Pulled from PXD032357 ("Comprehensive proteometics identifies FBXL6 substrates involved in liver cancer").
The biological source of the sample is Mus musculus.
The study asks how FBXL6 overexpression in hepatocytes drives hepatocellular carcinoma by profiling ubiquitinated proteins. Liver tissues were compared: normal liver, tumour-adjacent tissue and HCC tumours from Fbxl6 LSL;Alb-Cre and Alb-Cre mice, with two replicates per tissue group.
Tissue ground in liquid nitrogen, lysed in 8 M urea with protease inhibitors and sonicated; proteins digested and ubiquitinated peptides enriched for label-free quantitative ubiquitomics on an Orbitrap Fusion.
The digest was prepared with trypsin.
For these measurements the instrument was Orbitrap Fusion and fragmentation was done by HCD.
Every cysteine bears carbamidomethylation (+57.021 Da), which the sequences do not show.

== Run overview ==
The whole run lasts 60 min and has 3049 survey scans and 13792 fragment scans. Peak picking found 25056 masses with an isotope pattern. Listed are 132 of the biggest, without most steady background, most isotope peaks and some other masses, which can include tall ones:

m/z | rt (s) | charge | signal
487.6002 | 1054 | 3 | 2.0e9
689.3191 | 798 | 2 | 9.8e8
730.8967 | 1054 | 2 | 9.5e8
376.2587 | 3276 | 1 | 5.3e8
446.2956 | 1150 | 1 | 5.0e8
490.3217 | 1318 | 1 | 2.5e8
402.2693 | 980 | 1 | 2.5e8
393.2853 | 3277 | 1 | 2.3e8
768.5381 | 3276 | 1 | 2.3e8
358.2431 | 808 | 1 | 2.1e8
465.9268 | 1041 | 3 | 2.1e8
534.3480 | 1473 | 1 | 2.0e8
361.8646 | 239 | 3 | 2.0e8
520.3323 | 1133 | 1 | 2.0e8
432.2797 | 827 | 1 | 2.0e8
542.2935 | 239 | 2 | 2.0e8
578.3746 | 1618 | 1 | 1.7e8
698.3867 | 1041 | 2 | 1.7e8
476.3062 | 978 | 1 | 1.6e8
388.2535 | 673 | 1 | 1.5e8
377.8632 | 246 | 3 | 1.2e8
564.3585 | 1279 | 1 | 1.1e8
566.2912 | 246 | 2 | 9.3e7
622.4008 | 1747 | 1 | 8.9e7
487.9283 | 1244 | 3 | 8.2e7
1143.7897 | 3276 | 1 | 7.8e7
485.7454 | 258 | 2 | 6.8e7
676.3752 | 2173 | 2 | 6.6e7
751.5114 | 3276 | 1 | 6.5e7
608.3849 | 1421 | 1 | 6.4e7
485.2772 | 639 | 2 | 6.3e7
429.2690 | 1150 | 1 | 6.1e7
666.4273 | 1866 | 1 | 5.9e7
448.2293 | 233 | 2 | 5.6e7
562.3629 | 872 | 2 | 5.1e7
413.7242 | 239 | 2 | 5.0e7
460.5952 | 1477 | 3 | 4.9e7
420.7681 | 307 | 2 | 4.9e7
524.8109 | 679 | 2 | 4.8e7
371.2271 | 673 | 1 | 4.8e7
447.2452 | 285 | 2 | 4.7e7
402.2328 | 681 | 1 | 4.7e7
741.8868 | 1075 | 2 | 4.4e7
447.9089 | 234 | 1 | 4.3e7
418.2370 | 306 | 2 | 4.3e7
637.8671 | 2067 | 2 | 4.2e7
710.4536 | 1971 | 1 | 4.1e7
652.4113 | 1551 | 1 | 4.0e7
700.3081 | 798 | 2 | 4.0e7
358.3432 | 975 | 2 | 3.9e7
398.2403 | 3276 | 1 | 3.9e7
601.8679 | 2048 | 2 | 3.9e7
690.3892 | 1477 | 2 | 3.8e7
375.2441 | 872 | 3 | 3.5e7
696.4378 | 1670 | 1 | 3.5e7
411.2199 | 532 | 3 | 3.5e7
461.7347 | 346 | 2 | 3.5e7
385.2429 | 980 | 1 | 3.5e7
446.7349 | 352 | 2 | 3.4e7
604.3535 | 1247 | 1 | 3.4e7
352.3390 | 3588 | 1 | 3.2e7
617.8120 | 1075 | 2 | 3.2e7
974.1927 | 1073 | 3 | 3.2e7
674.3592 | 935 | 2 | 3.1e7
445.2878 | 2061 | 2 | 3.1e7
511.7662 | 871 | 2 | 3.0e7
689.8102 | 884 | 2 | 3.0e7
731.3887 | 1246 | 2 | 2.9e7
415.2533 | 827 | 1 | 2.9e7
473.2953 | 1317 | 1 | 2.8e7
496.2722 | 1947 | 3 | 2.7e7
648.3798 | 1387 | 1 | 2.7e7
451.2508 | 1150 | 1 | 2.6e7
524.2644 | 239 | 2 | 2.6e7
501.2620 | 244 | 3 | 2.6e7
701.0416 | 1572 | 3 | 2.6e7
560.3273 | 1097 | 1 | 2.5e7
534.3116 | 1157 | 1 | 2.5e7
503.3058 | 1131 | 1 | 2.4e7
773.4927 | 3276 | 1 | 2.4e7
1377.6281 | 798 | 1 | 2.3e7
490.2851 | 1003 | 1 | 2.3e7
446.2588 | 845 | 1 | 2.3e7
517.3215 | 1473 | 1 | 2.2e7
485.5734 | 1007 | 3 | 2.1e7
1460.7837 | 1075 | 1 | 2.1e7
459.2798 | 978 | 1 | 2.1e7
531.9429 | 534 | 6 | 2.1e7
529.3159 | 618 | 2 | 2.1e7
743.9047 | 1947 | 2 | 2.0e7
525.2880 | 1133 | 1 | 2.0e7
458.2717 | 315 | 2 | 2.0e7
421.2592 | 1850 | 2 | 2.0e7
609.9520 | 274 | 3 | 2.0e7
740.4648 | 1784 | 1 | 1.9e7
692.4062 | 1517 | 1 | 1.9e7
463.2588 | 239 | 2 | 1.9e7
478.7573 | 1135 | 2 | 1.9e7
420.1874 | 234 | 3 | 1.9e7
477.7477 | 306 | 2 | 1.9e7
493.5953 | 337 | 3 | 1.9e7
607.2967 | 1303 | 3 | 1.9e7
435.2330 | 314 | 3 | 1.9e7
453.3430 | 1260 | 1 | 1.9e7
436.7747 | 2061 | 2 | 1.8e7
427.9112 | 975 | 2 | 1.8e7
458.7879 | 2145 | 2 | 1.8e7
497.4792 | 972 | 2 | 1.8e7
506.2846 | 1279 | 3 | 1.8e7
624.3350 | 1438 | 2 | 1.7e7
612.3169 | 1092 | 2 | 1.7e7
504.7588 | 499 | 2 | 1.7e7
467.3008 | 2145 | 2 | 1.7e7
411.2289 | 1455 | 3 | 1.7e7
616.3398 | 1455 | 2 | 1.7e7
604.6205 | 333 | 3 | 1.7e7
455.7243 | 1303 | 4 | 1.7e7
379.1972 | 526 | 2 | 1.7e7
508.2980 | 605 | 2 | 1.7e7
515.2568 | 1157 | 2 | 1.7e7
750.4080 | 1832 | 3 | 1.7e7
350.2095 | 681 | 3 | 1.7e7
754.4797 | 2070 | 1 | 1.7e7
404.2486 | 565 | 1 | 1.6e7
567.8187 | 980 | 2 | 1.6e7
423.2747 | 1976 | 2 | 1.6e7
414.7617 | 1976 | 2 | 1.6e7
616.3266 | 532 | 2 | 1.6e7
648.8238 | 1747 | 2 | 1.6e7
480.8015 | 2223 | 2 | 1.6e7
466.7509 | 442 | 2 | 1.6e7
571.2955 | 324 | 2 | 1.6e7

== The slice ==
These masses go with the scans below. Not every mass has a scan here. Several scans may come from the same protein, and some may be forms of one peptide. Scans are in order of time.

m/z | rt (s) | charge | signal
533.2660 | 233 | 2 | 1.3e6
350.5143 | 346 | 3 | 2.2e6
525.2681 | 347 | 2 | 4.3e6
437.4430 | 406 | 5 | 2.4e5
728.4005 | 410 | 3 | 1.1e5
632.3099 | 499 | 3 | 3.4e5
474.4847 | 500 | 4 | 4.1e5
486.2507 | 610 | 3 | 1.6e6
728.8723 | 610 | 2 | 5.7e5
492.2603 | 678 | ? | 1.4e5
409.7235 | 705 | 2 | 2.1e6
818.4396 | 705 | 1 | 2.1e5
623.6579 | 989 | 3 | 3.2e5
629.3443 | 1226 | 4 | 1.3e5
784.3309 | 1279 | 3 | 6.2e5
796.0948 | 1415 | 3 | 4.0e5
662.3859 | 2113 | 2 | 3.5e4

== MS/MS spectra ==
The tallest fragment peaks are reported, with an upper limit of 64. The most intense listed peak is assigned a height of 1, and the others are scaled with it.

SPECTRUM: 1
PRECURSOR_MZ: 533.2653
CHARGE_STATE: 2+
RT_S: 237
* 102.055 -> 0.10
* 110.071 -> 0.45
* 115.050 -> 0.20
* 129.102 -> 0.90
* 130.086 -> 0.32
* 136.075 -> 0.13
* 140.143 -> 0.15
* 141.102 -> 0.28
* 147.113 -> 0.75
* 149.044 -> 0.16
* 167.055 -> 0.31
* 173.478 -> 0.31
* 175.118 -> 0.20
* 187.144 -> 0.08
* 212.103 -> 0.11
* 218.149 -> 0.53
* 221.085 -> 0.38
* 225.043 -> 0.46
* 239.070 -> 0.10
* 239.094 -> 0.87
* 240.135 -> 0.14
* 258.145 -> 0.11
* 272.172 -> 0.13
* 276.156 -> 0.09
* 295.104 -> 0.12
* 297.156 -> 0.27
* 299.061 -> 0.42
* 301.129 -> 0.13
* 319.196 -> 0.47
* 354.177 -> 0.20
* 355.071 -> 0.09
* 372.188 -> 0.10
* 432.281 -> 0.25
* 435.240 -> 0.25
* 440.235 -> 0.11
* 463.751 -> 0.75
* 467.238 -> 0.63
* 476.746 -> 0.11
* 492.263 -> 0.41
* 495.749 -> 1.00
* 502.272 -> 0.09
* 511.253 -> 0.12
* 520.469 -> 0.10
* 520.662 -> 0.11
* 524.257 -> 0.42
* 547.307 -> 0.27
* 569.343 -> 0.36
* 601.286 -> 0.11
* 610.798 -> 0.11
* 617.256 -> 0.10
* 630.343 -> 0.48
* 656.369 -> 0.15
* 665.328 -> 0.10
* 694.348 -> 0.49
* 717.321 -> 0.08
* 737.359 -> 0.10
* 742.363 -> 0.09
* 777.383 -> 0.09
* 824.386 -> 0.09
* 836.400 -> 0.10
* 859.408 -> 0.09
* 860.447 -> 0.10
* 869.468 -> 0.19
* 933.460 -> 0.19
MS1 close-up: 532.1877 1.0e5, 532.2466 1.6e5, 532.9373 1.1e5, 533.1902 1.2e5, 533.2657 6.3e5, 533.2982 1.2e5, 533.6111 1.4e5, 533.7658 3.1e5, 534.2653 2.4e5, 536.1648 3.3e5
Fragment matches: 147.113 (y1) | 218.149 (y2) | 319.196 (y3) | 432.281 (y4) | 547.307 (y5) | 694.348 (y6) | 372.188 (b2) | 129.102 (y1-H2O) | 130.086 (y1-NH3) | 630.343 (y6-CH4SO) | 354.177 (b2-H2O) | 102.055 (a1) | 524.257 (prec-H2O^2+)
Top hit: EK(gg)M(ox)DLTAK [almost certain, 99%]

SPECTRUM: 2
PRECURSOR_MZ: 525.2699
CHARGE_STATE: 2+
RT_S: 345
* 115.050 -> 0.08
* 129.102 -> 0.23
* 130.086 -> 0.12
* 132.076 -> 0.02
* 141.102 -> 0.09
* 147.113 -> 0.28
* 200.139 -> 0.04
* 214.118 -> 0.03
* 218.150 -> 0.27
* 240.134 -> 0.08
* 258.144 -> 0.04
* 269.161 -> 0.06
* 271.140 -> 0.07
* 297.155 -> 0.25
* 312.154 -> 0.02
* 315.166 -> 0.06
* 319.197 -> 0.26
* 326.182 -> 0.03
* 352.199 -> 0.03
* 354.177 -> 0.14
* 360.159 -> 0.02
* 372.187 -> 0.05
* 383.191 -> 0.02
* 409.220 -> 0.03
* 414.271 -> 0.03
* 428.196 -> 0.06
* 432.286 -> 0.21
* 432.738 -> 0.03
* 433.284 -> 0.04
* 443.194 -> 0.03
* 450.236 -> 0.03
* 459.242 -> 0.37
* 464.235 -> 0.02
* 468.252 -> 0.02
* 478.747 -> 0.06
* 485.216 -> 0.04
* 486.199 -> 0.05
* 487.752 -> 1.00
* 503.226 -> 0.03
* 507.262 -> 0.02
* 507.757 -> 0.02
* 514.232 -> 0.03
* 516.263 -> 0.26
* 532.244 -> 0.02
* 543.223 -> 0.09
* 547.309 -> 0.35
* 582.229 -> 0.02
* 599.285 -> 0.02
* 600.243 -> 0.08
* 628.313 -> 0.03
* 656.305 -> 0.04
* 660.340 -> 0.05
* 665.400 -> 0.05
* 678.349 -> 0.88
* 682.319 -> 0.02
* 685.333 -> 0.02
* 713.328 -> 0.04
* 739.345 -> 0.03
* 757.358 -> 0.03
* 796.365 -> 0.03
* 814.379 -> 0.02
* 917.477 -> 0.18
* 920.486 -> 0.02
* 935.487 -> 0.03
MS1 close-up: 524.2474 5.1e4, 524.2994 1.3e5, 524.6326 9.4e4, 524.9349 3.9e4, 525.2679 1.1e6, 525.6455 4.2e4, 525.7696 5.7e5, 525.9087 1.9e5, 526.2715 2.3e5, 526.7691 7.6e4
Compared with scan 1, this peptide measures about 15.99 Da lighter. Shared peaks include that scan's b2, y1, y2, y3, y4 and y5. Moved by the same mass: scan 1's y6 to 678.349.
Fragment matches: 147.113 (y1) | 218.150 (y2) | 319.197 (y3) | 432.286 (y4) | 547.309 (y5) | 678.349 (y6) | 920.486 (y7) | 372.187 (b2) | 503.226 (b3) | 129.102 (y1-H2O) | 130.086 (y1-NH3) | 200.139 (y2-H2O) | 414.271 (y4-H2O) | 660.340 (y6-H2O) | 354.177 (b2-H2O) | 485.216 (b3-H2O) | 486.199 (b3-NH3) | 600.243 (b4-H2O) | 713.328 (b5-H2O) | 814.379 (b6-H2O) | 516.263 (prec-H2O^2+) | 360.159 (MDL internal)
Top hit: EK(gg)MDLTAK [almost certain, 99%]

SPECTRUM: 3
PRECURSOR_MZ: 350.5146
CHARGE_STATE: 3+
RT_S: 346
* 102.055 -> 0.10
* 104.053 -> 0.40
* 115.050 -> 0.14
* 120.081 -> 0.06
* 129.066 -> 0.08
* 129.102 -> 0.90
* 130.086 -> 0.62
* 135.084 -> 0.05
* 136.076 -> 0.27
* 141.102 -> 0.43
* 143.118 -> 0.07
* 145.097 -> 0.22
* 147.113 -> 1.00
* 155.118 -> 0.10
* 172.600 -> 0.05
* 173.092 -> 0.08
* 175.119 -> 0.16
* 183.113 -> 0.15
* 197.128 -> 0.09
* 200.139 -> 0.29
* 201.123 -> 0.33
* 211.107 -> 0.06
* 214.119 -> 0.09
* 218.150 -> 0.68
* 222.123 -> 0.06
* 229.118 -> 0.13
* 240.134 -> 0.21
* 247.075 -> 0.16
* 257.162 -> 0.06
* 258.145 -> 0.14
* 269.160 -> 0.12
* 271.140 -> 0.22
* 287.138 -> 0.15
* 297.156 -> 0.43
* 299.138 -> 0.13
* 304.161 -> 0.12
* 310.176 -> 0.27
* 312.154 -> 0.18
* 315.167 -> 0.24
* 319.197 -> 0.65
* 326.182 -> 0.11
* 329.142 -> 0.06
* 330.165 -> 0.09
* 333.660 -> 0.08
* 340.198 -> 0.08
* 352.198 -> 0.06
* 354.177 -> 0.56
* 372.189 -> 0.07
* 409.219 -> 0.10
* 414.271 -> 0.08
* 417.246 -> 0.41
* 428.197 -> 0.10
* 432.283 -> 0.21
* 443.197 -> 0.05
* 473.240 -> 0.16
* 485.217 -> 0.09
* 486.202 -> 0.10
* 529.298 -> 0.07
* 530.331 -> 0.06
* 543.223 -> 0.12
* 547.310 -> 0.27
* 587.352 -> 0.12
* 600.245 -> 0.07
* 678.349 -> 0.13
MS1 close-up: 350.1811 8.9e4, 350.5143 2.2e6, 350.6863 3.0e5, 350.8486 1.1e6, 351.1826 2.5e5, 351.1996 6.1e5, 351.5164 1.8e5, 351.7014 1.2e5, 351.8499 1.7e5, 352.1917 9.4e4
Same neutral mass as scan 2, in a different charge state and at about the same time. Recurring here: scan 2's b2, y1, y2, y3, y4, y5 and y6.
Fragment matches: 147.113 (y1) | 218.150 (y2) | 319.197 (y3) | 432.283 (y4) | 547.310 (y5) | 678.349 (y6) | 372.189 (b2) | 129.102 (y1-H2O) | 130.086 (y1-NH3) | 200.139 (y2-H2O) | 201.123 (y2-NH3) | 414.271 (y4-H2O) | 529.298 (y5-H2O) | 354.177 (b2-H2O) | 485.217 (b3-H2O) | 486.202 (b3-NH3) | 600.245 (b4-H2O) | 102.055 (a1) | 145.097 (TA-CO internal) | 173.092 (TA internal) | 229.118 (DL internal) | 247.075 (MD internal) | 312.154 (DLT-H2O internal) | 330.165 (DLT internal) | 104.053 (imm. M)
Top hit: EK(gg)MDLTAK [almost certain, 99%]

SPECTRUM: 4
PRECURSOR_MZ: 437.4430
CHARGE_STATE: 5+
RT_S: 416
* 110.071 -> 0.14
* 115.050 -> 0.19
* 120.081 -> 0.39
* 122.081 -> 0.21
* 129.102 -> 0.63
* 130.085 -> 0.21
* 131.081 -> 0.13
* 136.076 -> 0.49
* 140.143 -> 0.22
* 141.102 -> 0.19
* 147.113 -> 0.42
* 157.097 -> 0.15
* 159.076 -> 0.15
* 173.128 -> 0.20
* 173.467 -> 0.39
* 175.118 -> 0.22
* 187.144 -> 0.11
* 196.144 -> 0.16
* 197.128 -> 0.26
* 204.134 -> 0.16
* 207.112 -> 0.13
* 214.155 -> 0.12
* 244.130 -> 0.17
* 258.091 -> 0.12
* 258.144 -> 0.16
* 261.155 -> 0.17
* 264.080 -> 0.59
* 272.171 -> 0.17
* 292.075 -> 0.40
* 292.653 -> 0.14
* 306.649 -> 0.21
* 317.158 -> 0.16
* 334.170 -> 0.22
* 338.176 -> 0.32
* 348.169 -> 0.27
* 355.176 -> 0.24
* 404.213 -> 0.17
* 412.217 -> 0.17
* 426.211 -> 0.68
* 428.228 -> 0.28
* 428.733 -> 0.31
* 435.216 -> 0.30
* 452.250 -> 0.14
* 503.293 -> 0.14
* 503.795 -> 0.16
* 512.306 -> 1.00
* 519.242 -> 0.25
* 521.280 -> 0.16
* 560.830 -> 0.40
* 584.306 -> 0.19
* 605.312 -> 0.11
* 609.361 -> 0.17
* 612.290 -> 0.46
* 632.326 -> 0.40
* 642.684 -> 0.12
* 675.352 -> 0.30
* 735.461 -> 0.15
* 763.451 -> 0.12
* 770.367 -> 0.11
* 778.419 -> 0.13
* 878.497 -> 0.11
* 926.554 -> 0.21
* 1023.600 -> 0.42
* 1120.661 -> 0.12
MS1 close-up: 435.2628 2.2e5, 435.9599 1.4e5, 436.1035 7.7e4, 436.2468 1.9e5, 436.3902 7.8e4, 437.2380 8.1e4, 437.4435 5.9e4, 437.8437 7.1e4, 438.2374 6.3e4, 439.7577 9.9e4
Fragment matches: 147.113 (y1) | 261.155 (y2) | 131.081 (y2^2+) | 926.554 (y7) | 1023.600 (y8) | 512.306 (y8^2+) | 1120.661 (y9) | 560.830 (y9^2+) | 609.361 (y10^2+) | 642.684 (y16^3+) | 157.097 (b2) | 258.144 (b3) | 435.216 (b8^2+) | 130.085 (y1-NH3) | 244.130 (y2-NH3) | 503.795 (y8-NH3^2+) | 426.211 (b8-H2O^2+) | 129.102 (a2) | 612.290 (PTRPC internal) | 763.451 (PGK(gg)RPI internal)
Top hit: VGTPTRPCPPPPGK(gg)RPINK [almost certain, 99%]

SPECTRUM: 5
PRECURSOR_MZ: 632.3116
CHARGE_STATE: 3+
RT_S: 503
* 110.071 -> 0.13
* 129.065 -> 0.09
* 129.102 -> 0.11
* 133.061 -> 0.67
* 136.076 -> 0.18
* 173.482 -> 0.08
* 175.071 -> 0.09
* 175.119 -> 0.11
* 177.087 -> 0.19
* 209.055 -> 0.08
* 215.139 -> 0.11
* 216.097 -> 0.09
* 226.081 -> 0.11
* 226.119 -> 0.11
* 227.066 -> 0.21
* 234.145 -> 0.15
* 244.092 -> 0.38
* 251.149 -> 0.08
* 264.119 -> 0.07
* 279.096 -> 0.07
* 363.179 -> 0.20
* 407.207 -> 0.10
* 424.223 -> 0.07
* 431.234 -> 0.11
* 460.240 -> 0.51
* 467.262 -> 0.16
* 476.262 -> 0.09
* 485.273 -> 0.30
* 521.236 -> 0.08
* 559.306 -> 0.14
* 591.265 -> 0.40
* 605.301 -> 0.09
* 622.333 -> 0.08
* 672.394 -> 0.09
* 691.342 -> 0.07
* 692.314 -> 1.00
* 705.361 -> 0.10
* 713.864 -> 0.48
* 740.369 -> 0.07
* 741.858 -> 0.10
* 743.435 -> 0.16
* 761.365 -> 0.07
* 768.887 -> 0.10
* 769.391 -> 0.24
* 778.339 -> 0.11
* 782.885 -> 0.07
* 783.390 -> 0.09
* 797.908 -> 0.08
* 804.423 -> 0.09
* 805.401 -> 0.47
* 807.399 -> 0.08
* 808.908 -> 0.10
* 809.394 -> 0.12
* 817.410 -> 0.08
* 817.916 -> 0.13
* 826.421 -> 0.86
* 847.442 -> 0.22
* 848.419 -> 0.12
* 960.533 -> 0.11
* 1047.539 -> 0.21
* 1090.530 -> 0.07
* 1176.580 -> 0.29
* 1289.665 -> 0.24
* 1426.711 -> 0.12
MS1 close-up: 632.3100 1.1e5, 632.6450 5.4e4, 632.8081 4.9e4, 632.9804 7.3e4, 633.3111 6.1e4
Fragment matches: 175.119 (y1) | 431.234 (y3) | 591.265 (y4) | 692.314 (y5) | 805.401 (y6) | 1047.539 (y7) | 1176.580 (y8) | 1289.665 (y9) | 1426.711 (y10) | 713.864 (y10^2+) | 826.421 (y12^2+) | 244.092 (b2) | 1090.530 (b8) | 705.361 (y10-NH3^2+) | 768.887 (y11-H2O^2+) | 769.391 (y11-NH3^2+) | 817.410 (y12-H2O^2+) | 817.916 (y12-NH3^2+) | 226.081 (b2-H2O) | 227.066 (b2-NH3) | 216.097 (a2) | 215.139 (IT internal) | 226.119 (QP internal) | 251.149 (HL internal) | 363.179 (PQH internal) | 467.262 (LEK(gg)-H2O internal) | 476.262 (PQHL internal) | 485.273 (LEK(gg) internal) | 605.301 (PQHLE internal) | 622.333 (HLEK(gg) internal) | 847.442 (PQHLEK(gg) internal) | 110.071 (imm. H)
Top hit: DQPQHLEK(gg)ITCQQR [almost certain, 99%]

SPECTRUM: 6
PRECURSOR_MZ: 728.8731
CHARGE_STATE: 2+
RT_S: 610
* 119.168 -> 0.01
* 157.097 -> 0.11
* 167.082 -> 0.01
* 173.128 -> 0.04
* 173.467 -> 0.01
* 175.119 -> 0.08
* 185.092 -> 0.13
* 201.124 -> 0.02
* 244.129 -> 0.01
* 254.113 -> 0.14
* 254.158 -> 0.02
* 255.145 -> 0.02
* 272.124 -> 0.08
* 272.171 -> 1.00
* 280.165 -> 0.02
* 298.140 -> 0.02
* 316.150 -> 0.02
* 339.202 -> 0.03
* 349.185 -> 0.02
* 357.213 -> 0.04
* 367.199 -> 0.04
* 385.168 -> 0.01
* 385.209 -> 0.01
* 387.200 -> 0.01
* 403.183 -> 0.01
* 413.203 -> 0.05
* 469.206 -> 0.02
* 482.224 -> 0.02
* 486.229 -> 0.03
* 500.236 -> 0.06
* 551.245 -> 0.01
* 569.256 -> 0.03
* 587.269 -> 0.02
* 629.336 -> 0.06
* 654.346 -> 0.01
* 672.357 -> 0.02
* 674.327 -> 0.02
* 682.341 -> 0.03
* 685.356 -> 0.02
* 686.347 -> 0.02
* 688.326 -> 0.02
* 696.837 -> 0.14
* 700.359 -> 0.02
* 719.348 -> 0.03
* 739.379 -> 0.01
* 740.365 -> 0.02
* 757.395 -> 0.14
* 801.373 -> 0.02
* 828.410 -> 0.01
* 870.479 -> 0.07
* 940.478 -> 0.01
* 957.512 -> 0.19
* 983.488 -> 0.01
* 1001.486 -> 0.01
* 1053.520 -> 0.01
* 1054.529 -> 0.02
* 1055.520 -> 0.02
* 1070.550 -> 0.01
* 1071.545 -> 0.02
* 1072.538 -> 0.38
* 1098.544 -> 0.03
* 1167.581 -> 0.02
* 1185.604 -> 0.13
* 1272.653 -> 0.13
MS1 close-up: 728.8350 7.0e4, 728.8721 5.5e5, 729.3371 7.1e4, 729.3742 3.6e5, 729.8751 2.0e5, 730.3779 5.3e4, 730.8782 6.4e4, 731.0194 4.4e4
Fragment matches: 175.119 (y1) | 272.171 (y2) | 387.200 (y3) | 629.336 (y4) | 757.395 (y5) | 870.479 (y6) | 957.512 (y7) | 1072.538 (y8) | 1272.653 (y10) | 685.356 (y11^2+) | 185.092 (b2) | 272.124 (b3) | 385.209 (b4) | 500.236 (b5) | 587.269 (b6) | 828.410 (b8) | 1070.550 (b9) | 255.145 (y2-NH3) | 739.379 (y5-H2O) | 740.365 (y5-NH3) | 940.478 (y7-NH3) | 1054.529 (y8-H2O) | 1055.520 (y8-NH3) | 167.082 (b2-H2O) | 254.113 (b3-H2O) | 367.199 (b4-H2O) | 482.224 (b5-H2O) | 569.256 (b6-H2O) | 682.341 (b7-H2O) | 1053.520 (b9-NH3) | 157.097 (a2) | 244.129 (a3) | 357.213 (a4) | 173.128 (SI-CO internal) | 201.124 (SI internal) | 298.140 (SID-H2O internal) | 316.150 (SID internal) | 403.183 (SIDS internal) | 413.203 (PSID internal) | 486.229 (QK(gg)D internal)
Top hit: SPSIDSIQK(gg)DPR [almost certain, 99%]

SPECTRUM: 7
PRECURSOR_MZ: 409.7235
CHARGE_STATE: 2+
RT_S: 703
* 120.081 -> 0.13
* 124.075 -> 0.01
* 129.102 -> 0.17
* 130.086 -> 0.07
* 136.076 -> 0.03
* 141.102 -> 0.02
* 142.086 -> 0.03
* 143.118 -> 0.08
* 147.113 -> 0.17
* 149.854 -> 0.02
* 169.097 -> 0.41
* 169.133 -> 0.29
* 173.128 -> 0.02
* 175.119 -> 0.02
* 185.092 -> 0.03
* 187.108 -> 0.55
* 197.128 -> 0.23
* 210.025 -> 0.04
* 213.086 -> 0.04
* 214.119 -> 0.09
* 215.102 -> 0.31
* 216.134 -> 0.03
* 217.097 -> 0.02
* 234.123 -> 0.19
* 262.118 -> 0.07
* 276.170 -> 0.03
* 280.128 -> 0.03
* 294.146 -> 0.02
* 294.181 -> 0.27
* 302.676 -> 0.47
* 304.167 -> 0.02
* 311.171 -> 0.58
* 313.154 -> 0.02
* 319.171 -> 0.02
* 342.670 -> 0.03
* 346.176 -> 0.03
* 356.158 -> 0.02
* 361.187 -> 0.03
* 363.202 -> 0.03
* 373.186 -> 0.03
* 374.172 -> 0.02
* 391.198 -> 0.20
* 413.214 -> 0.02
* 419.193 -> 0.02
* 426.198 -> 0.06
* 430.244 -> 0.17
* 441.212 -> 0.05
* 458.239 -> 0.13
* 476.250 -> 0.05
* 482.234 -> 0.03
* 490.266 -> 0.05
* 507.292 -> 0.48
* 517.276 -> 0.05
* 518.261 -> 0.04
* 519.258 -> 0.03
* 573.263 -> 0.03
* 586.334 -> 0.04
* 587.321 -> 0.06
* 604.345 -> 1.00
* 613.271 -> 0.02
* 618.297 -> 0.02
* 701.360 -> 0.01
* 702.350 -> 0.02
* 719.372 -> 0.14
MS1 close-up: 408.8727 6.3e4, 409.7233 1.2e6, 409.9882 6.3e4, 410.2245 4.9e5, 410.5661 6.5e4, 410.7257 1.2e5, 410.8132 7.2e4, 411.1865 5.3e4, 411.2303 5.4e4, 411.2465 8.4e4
Fragment matches: 147.113 (y1) | 294.181 (y2) | 507.292 (y4) | 604.345 (y5) | 302.676 (y5^2+) | 719.372 (y6) | 215.102 (b2) | 129.102 (y1-H2O) | 130.086 (y1-NH3) | 276.170 (y2-H2O) | 391.198 (y3-NH3) | 490.266 (y4-NH3) | 587.321 (y5-NH3) | 701.360 (y6-H2O) | 702.350 (y6-NH3) | 294.146 (b3-H2O) | 187.108 (a2) | 169.133 (PV-CO internal) | 185.092 (DP-CO internal) | 197.128 (PV internal) | 213.086 (DP internal) | 214.119 (VN internal) | 234.123 (NF-CO internal) | 262.118 (NF internal) | 311.171 (PVN internal) | 361.187 (VNF internal) | 426.198 (DPVN internal) | 458.239 (PVNF internal) | 120.081 (imm. F)
Top hit: VDPVNFK [highly likely, 85%] / something unlisted [less likely, 15%]

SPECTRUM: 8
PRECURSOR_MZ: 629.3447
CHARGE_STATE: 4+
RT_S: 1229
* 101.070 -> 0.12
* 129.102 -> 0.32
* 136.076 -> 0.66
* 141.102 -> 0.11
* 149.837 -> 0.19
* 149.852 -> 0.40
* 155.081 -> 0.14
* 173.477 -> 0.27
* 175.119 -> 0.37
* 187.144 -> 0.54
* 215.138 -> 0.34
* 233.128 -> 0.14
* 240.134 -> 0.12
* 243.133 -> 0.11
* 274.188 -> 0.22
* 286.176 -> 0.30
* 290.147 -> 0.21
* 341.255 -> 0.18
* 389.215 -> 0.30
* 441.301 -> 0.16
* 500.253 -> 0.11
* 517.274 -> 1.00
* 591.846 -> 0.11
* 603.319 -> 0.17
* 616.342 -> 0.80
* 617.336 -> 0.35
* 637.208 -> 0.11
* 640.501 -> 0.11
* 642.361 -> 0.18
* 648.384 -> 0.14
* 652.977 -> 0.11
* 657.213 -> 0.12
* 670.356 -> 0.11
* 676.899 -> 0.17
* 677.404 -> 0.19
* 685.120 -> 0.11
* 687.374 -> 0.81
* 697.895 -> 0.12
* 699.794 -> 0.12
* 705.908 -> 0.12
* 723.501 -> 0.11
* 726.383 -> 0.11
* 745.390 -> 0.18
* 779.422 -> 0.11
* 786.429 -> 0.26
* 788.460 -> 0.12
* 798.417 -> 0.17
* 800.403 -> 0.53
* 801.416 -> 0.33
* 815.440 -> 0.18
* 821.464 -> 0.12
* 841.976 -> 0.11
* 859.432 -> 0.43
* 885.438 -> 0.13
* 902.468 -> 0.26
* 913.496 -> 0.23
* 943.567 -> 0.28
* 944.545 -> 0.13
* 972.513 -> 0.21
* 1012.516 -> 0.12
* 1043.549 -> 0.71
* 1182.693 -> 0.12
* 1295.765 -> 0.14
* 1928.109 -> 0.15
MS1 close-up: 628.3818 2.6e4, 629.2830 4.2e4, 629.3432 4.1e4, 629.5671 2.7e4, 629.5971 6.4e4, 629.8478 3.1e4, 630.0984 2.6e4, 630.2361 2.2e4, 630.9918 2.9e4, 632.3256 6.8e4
Fragment matches: 175.119 (y1) | 290.147 (y2) | 389.215 (y3) | 517.274 (y4) | 616.342 (y5) | 687.374 (y6) | 815.440 (y7) | 902.468 (y8) | 341.255 (b3) | 943.567 (b8) | 1182.693 (b11) | 591.846 (b11^2+) | 1295.765 (b12) | 648.384 (b12^2+) | 676.899 (b13^2+) | 500.253 (y4-NH3) | 670.356 (y6-NH3) | 798.417 (y7-NH3) | 885.438 (y8-NH3) | 155.081 (GP internal) | 240.134 (APA internal) | 101.070 (imm. Q) | 136.076 (imm. Y) | 677.404 (b13^2+ M+1)
Top hit: KVISTTK(gg)APAAIGPYSQAVQVDR [almost certain, 98%]

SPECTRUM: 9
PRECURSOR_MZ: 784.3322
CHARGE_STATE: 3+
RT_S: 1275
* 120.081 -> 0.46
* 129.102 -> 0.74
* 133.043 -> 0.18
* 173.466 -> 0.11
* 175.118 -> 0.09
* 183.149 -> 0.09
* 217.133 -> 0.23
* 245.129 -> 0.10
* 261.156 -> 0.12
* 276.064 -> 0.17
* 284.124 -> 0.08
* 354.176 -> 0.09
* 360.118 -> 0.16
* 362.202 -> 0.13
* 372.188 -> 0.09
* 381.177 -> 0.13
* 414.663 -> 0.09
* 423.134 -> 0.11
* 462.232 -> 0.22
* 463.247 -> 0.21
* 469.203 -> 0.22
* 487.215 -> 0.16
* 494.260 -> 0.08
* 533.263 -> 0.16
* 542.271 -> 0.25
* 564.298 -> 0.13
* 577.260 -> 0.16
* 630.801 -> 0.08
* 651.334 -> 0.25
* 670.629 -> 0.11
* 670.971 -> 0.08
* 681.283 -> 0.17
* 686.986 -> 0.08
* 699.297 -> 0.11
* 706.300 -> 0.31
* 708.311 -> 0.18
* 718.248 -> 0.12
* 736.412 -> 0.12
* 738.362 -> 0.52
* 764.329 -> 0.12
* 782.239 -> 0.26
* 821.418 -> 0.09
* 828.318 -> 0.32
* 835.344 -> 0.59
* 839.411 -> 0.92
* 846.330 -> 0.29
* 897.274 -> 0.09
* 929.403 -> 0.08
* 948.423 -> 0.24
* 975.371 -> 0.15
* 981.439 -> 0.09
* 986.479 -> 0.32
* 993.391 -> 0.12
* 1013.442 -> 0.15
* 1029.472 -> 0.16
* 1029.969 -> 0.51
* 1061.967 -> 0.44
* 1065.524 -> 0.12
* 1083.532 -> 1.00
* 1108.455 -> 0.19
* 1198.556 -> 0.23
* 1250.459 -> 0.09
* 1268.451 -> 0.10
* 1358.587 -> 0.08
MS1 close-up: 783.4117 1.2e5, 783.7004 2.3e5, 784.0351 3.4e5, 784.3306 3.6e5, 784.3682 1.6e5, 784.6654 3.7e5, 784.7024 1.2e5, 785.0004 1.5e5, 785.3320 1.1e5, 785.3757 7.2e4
Fragment matches: 261.156 (y2) | 362.202 (y3) | 463.247 (y4) | 564.298 (y5) | 651.334 (y6) | 738.362 (y7) | 839.411 (y8) | 986.479 (y9) | 1083.532 (y10) | 542.271 (y10^2+) | 1198.556 (y11) | 1358.587 (y12) | 372.188 (b2) | 487.215 (b3) | 699.297 (b5) | 846.330 (b6) | 993.391 (b7) | 1268.451 (b9) | 129.102 (y1-H2O) | 1065.524 (y10-H2O) | 533.263 (y10-H2O^2+) | 354.176 (b2-H2O) | 469.203 (b3-H2O) | 284.124 (b4-NH3^2+) | 681.283 (b5-H2O) | 828.318 (b6-H2O) | 414.663 (b6-H2O^2+) | 929.403 (b7-CH4SO) | 217.133 (PF-CO internal) | 245.129 (PF internal) | 276.064 (CD internal) | 423.134 (FCD internal) | 120.081 (imm. F) | 133.043 (imm. C(cam))
Top hit: EK(gg)DPDM(ox)FCDPFTSSTTTNK [almost certain, 99%]

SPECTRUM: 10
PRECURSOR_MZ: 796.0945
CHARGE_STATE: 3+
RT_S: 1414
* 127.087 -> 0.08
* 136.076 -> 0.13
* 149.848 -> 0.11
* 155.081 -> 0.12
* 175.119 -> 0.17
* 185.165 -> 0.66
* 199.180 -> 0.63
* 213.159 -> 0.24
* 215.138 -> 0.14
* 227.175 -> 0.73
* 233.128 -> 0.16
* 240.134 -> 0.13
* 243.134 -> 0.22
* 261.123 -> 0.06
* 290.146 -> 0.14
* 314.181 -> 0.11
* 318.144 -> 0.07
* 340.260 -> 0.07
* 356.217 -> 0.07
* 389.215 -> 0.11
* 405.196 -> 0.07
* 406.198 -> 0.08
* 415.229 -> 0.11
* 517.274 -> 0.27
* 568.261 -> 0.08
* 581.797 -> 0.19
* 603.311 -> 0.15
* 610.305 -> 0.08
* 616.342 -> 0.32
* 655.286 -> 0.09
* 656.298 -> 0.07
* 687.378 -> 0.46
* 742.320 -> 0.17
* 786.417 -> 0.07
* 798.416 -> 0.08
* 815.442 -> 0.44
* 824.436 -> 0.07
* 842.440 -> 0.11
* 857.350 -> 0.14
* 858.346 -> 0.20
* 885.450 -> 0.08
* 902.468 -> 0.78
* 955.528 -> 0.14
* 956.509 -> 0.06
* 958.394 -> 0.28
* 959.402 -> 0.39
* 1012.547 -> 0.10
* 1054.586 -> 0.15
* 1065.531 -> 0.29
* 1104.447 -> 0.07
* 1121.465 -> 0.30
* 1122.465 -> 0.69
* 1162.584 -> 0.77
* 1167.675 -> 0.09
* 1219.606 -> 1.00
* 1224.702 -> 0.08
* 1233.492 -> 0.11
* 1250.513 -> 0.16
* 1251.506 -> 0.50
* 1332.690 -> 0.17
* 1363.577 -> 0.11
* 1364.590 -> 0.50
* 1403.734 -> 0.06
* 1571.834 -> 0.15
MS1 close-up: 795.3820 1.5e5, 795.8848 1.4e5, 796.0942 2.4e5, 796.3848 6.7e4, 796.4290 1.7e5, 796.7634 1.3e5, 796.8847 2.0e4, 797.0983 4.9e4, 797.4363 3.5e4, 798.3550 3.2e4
Against scan 8, this peptide measures about 128.09 Da lighter. The peaks in common include that scan's y1, y2, y3, y4, y5, y6, y7 and y8. Shifted by that mass: that scan's b11 to 1054.586 (b10 here), b12 to 1167.675 (b11 here).
Fragment matches: 175.119 (y1) | 290.146 (y2) | 389.215 (y3) | 517.274 (y4) | 616.342 (y5) | 687.378 (y6) | 815.442 (y7) | 902.468 (y8) | 1065.531 (y9) | 1162.584 (y10) | 581.797 (y10^2+) | 1219.606 (y11) | 610.305 (y11^2+) | 1332.690 (y12) | 1403.734 (y13) | 213.159 (b2) | 1054.586 (b10) | 1167.675 (b11) | 1224.702 (b12) | 1571.834 (b15) | 786.417 (b15^2+) | 798.416 (y7-NH3) | 885.450 (y8-NH3) | 185.165 (a2) | 127.087 (GP-CO internal) | 155.081 (GP internal) | 233.128 (PY-CO internal) | 240.134 (APA internal) | 261.123 (PY internal) | 314.181 (K(gg)A internal) | 318.144 (GPY internal) | 415.229 (TK(gg)A internal) | 136.076 (imm. Y)
Top hit: VISTTK(gg)APAAIGPYSQAVQVDR [almost certain, 99%]

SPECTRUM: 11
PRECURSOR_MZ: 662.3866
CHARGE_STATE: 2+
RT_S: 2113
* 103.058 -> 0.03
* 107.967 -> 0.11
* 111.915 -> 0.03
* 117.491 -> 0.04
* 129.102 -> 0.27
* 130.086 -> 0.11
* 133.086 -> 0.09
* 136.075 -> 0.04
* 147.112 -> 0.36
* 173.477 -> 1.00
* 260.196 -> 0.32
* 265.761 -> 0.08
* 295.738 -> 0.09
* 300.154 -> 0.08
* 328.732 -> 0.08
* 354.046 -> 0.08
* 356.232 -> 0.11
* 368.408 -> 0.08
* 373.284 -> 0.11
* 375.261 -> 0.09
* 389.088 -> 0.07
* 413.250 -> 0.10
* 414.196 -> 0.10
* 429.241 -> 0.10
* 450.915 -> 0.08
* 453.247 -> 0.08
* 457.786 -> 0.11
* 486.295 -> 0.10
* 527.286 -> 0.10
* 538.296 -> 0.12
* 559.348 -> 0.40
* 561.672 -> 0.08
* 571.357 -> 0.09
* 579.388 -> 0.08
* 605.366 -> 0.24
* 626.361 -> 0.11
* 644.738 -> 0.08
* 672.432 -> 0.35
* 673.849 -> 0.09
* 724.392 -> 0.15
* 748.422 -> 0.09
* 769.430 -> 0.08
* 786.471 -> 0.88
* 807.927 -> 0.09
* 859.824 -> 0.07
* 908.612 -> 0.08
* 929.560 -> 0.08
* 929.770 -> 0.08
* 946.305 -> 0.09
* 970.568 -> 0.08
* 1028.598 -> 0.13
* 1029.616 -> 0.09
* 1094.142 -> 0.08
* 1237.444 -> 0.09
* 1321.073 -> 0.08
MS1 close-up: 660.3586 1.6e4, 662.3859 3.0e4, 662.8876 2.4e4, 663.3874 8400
Fragment matches: 147.112 (y1) | 260.196 (y2) | 373.284 (y3) | 559.348 (y5) | 672.432 (y6) | 786.471 (y7) | 1028.598 (y8) | 571.357 (y9^2+) | 538.296 (b4) | 129.102 (y1-H2O) | 130.086 (y1-NH3) | 300.154 (LGE internal) | 414.196 (NLGE internal)
Top hit: (pyro)-QALK(gg)NLGEILK [almost certain, 99%]

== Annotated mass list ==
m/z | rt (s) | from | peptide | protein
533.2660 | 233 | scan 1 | EK(gg)M(ox)DLTAK | Mdh1
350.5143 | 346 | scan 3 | EK(gg)MDLTAK | Mdh1
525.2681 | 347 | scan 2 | EK(gg)MDLTAK | Mdh1
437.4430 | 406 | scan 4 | VGTPTRPCPPPPGK(gg)RPINK | Eps15
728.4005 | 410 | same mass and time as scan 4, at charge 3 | VGTPTRPCPPPPGK(gg)RPINK | Eps15
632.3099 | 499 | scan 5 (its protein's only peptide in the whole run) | DQPQHLEK(gg)ITCQQR | Plekha7 (rests on one peptide)
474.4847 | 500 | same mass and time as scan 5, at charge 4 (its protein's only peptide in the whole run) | DQPQHLEK(gg)ITCQQR | Plekha7 (rests on one peptide)
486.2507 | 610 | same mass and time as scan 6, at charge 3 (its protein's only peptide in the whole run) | SPSIDSIQK(gg)DPR | Ctnnd2 (or a close relative) (rests on one peptide)
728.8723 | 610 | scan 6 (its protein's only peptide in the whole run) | SPSIDSIQK(gg)DPR | Ctnnd2 (or a close relative) (rests on one peptide)
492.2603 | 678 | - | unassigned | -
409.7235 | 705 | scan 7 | VDPVNFK | Hba (or a close relative)
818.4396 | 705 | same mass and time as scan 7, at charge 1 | VDPVNFK | Hba (or a close relative)
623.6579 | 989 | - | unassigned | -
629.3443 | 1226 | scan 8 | KVISTTK(gg)APAAIGPYSQAVQVDR | Rida
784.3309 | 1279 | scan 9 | EK(gg)DPDM(ox)FCDPFTSSTTTNK | Eps15
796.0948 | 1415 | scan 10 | VISTTK(gg)APAAIGPYSQAVQVDR | Rida
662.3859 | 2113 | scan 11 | (pyro)-QALK(gg)NLGEILK | Rida

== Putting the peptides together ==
- Scans 4 and 9: 2 peptides of Epidermal growth factor receptor substrate 15 (Eps15, P42567). These scans cover residues 777-795 and 819-837 of its 897 residues.
- Scans 8, 10 and 11: 3 peptides of 2-iminobutanoate/2-iminopropanoate deaminase (Rida, P52760). These scans cover residues 7-29 and 57-67 of its 135 residues.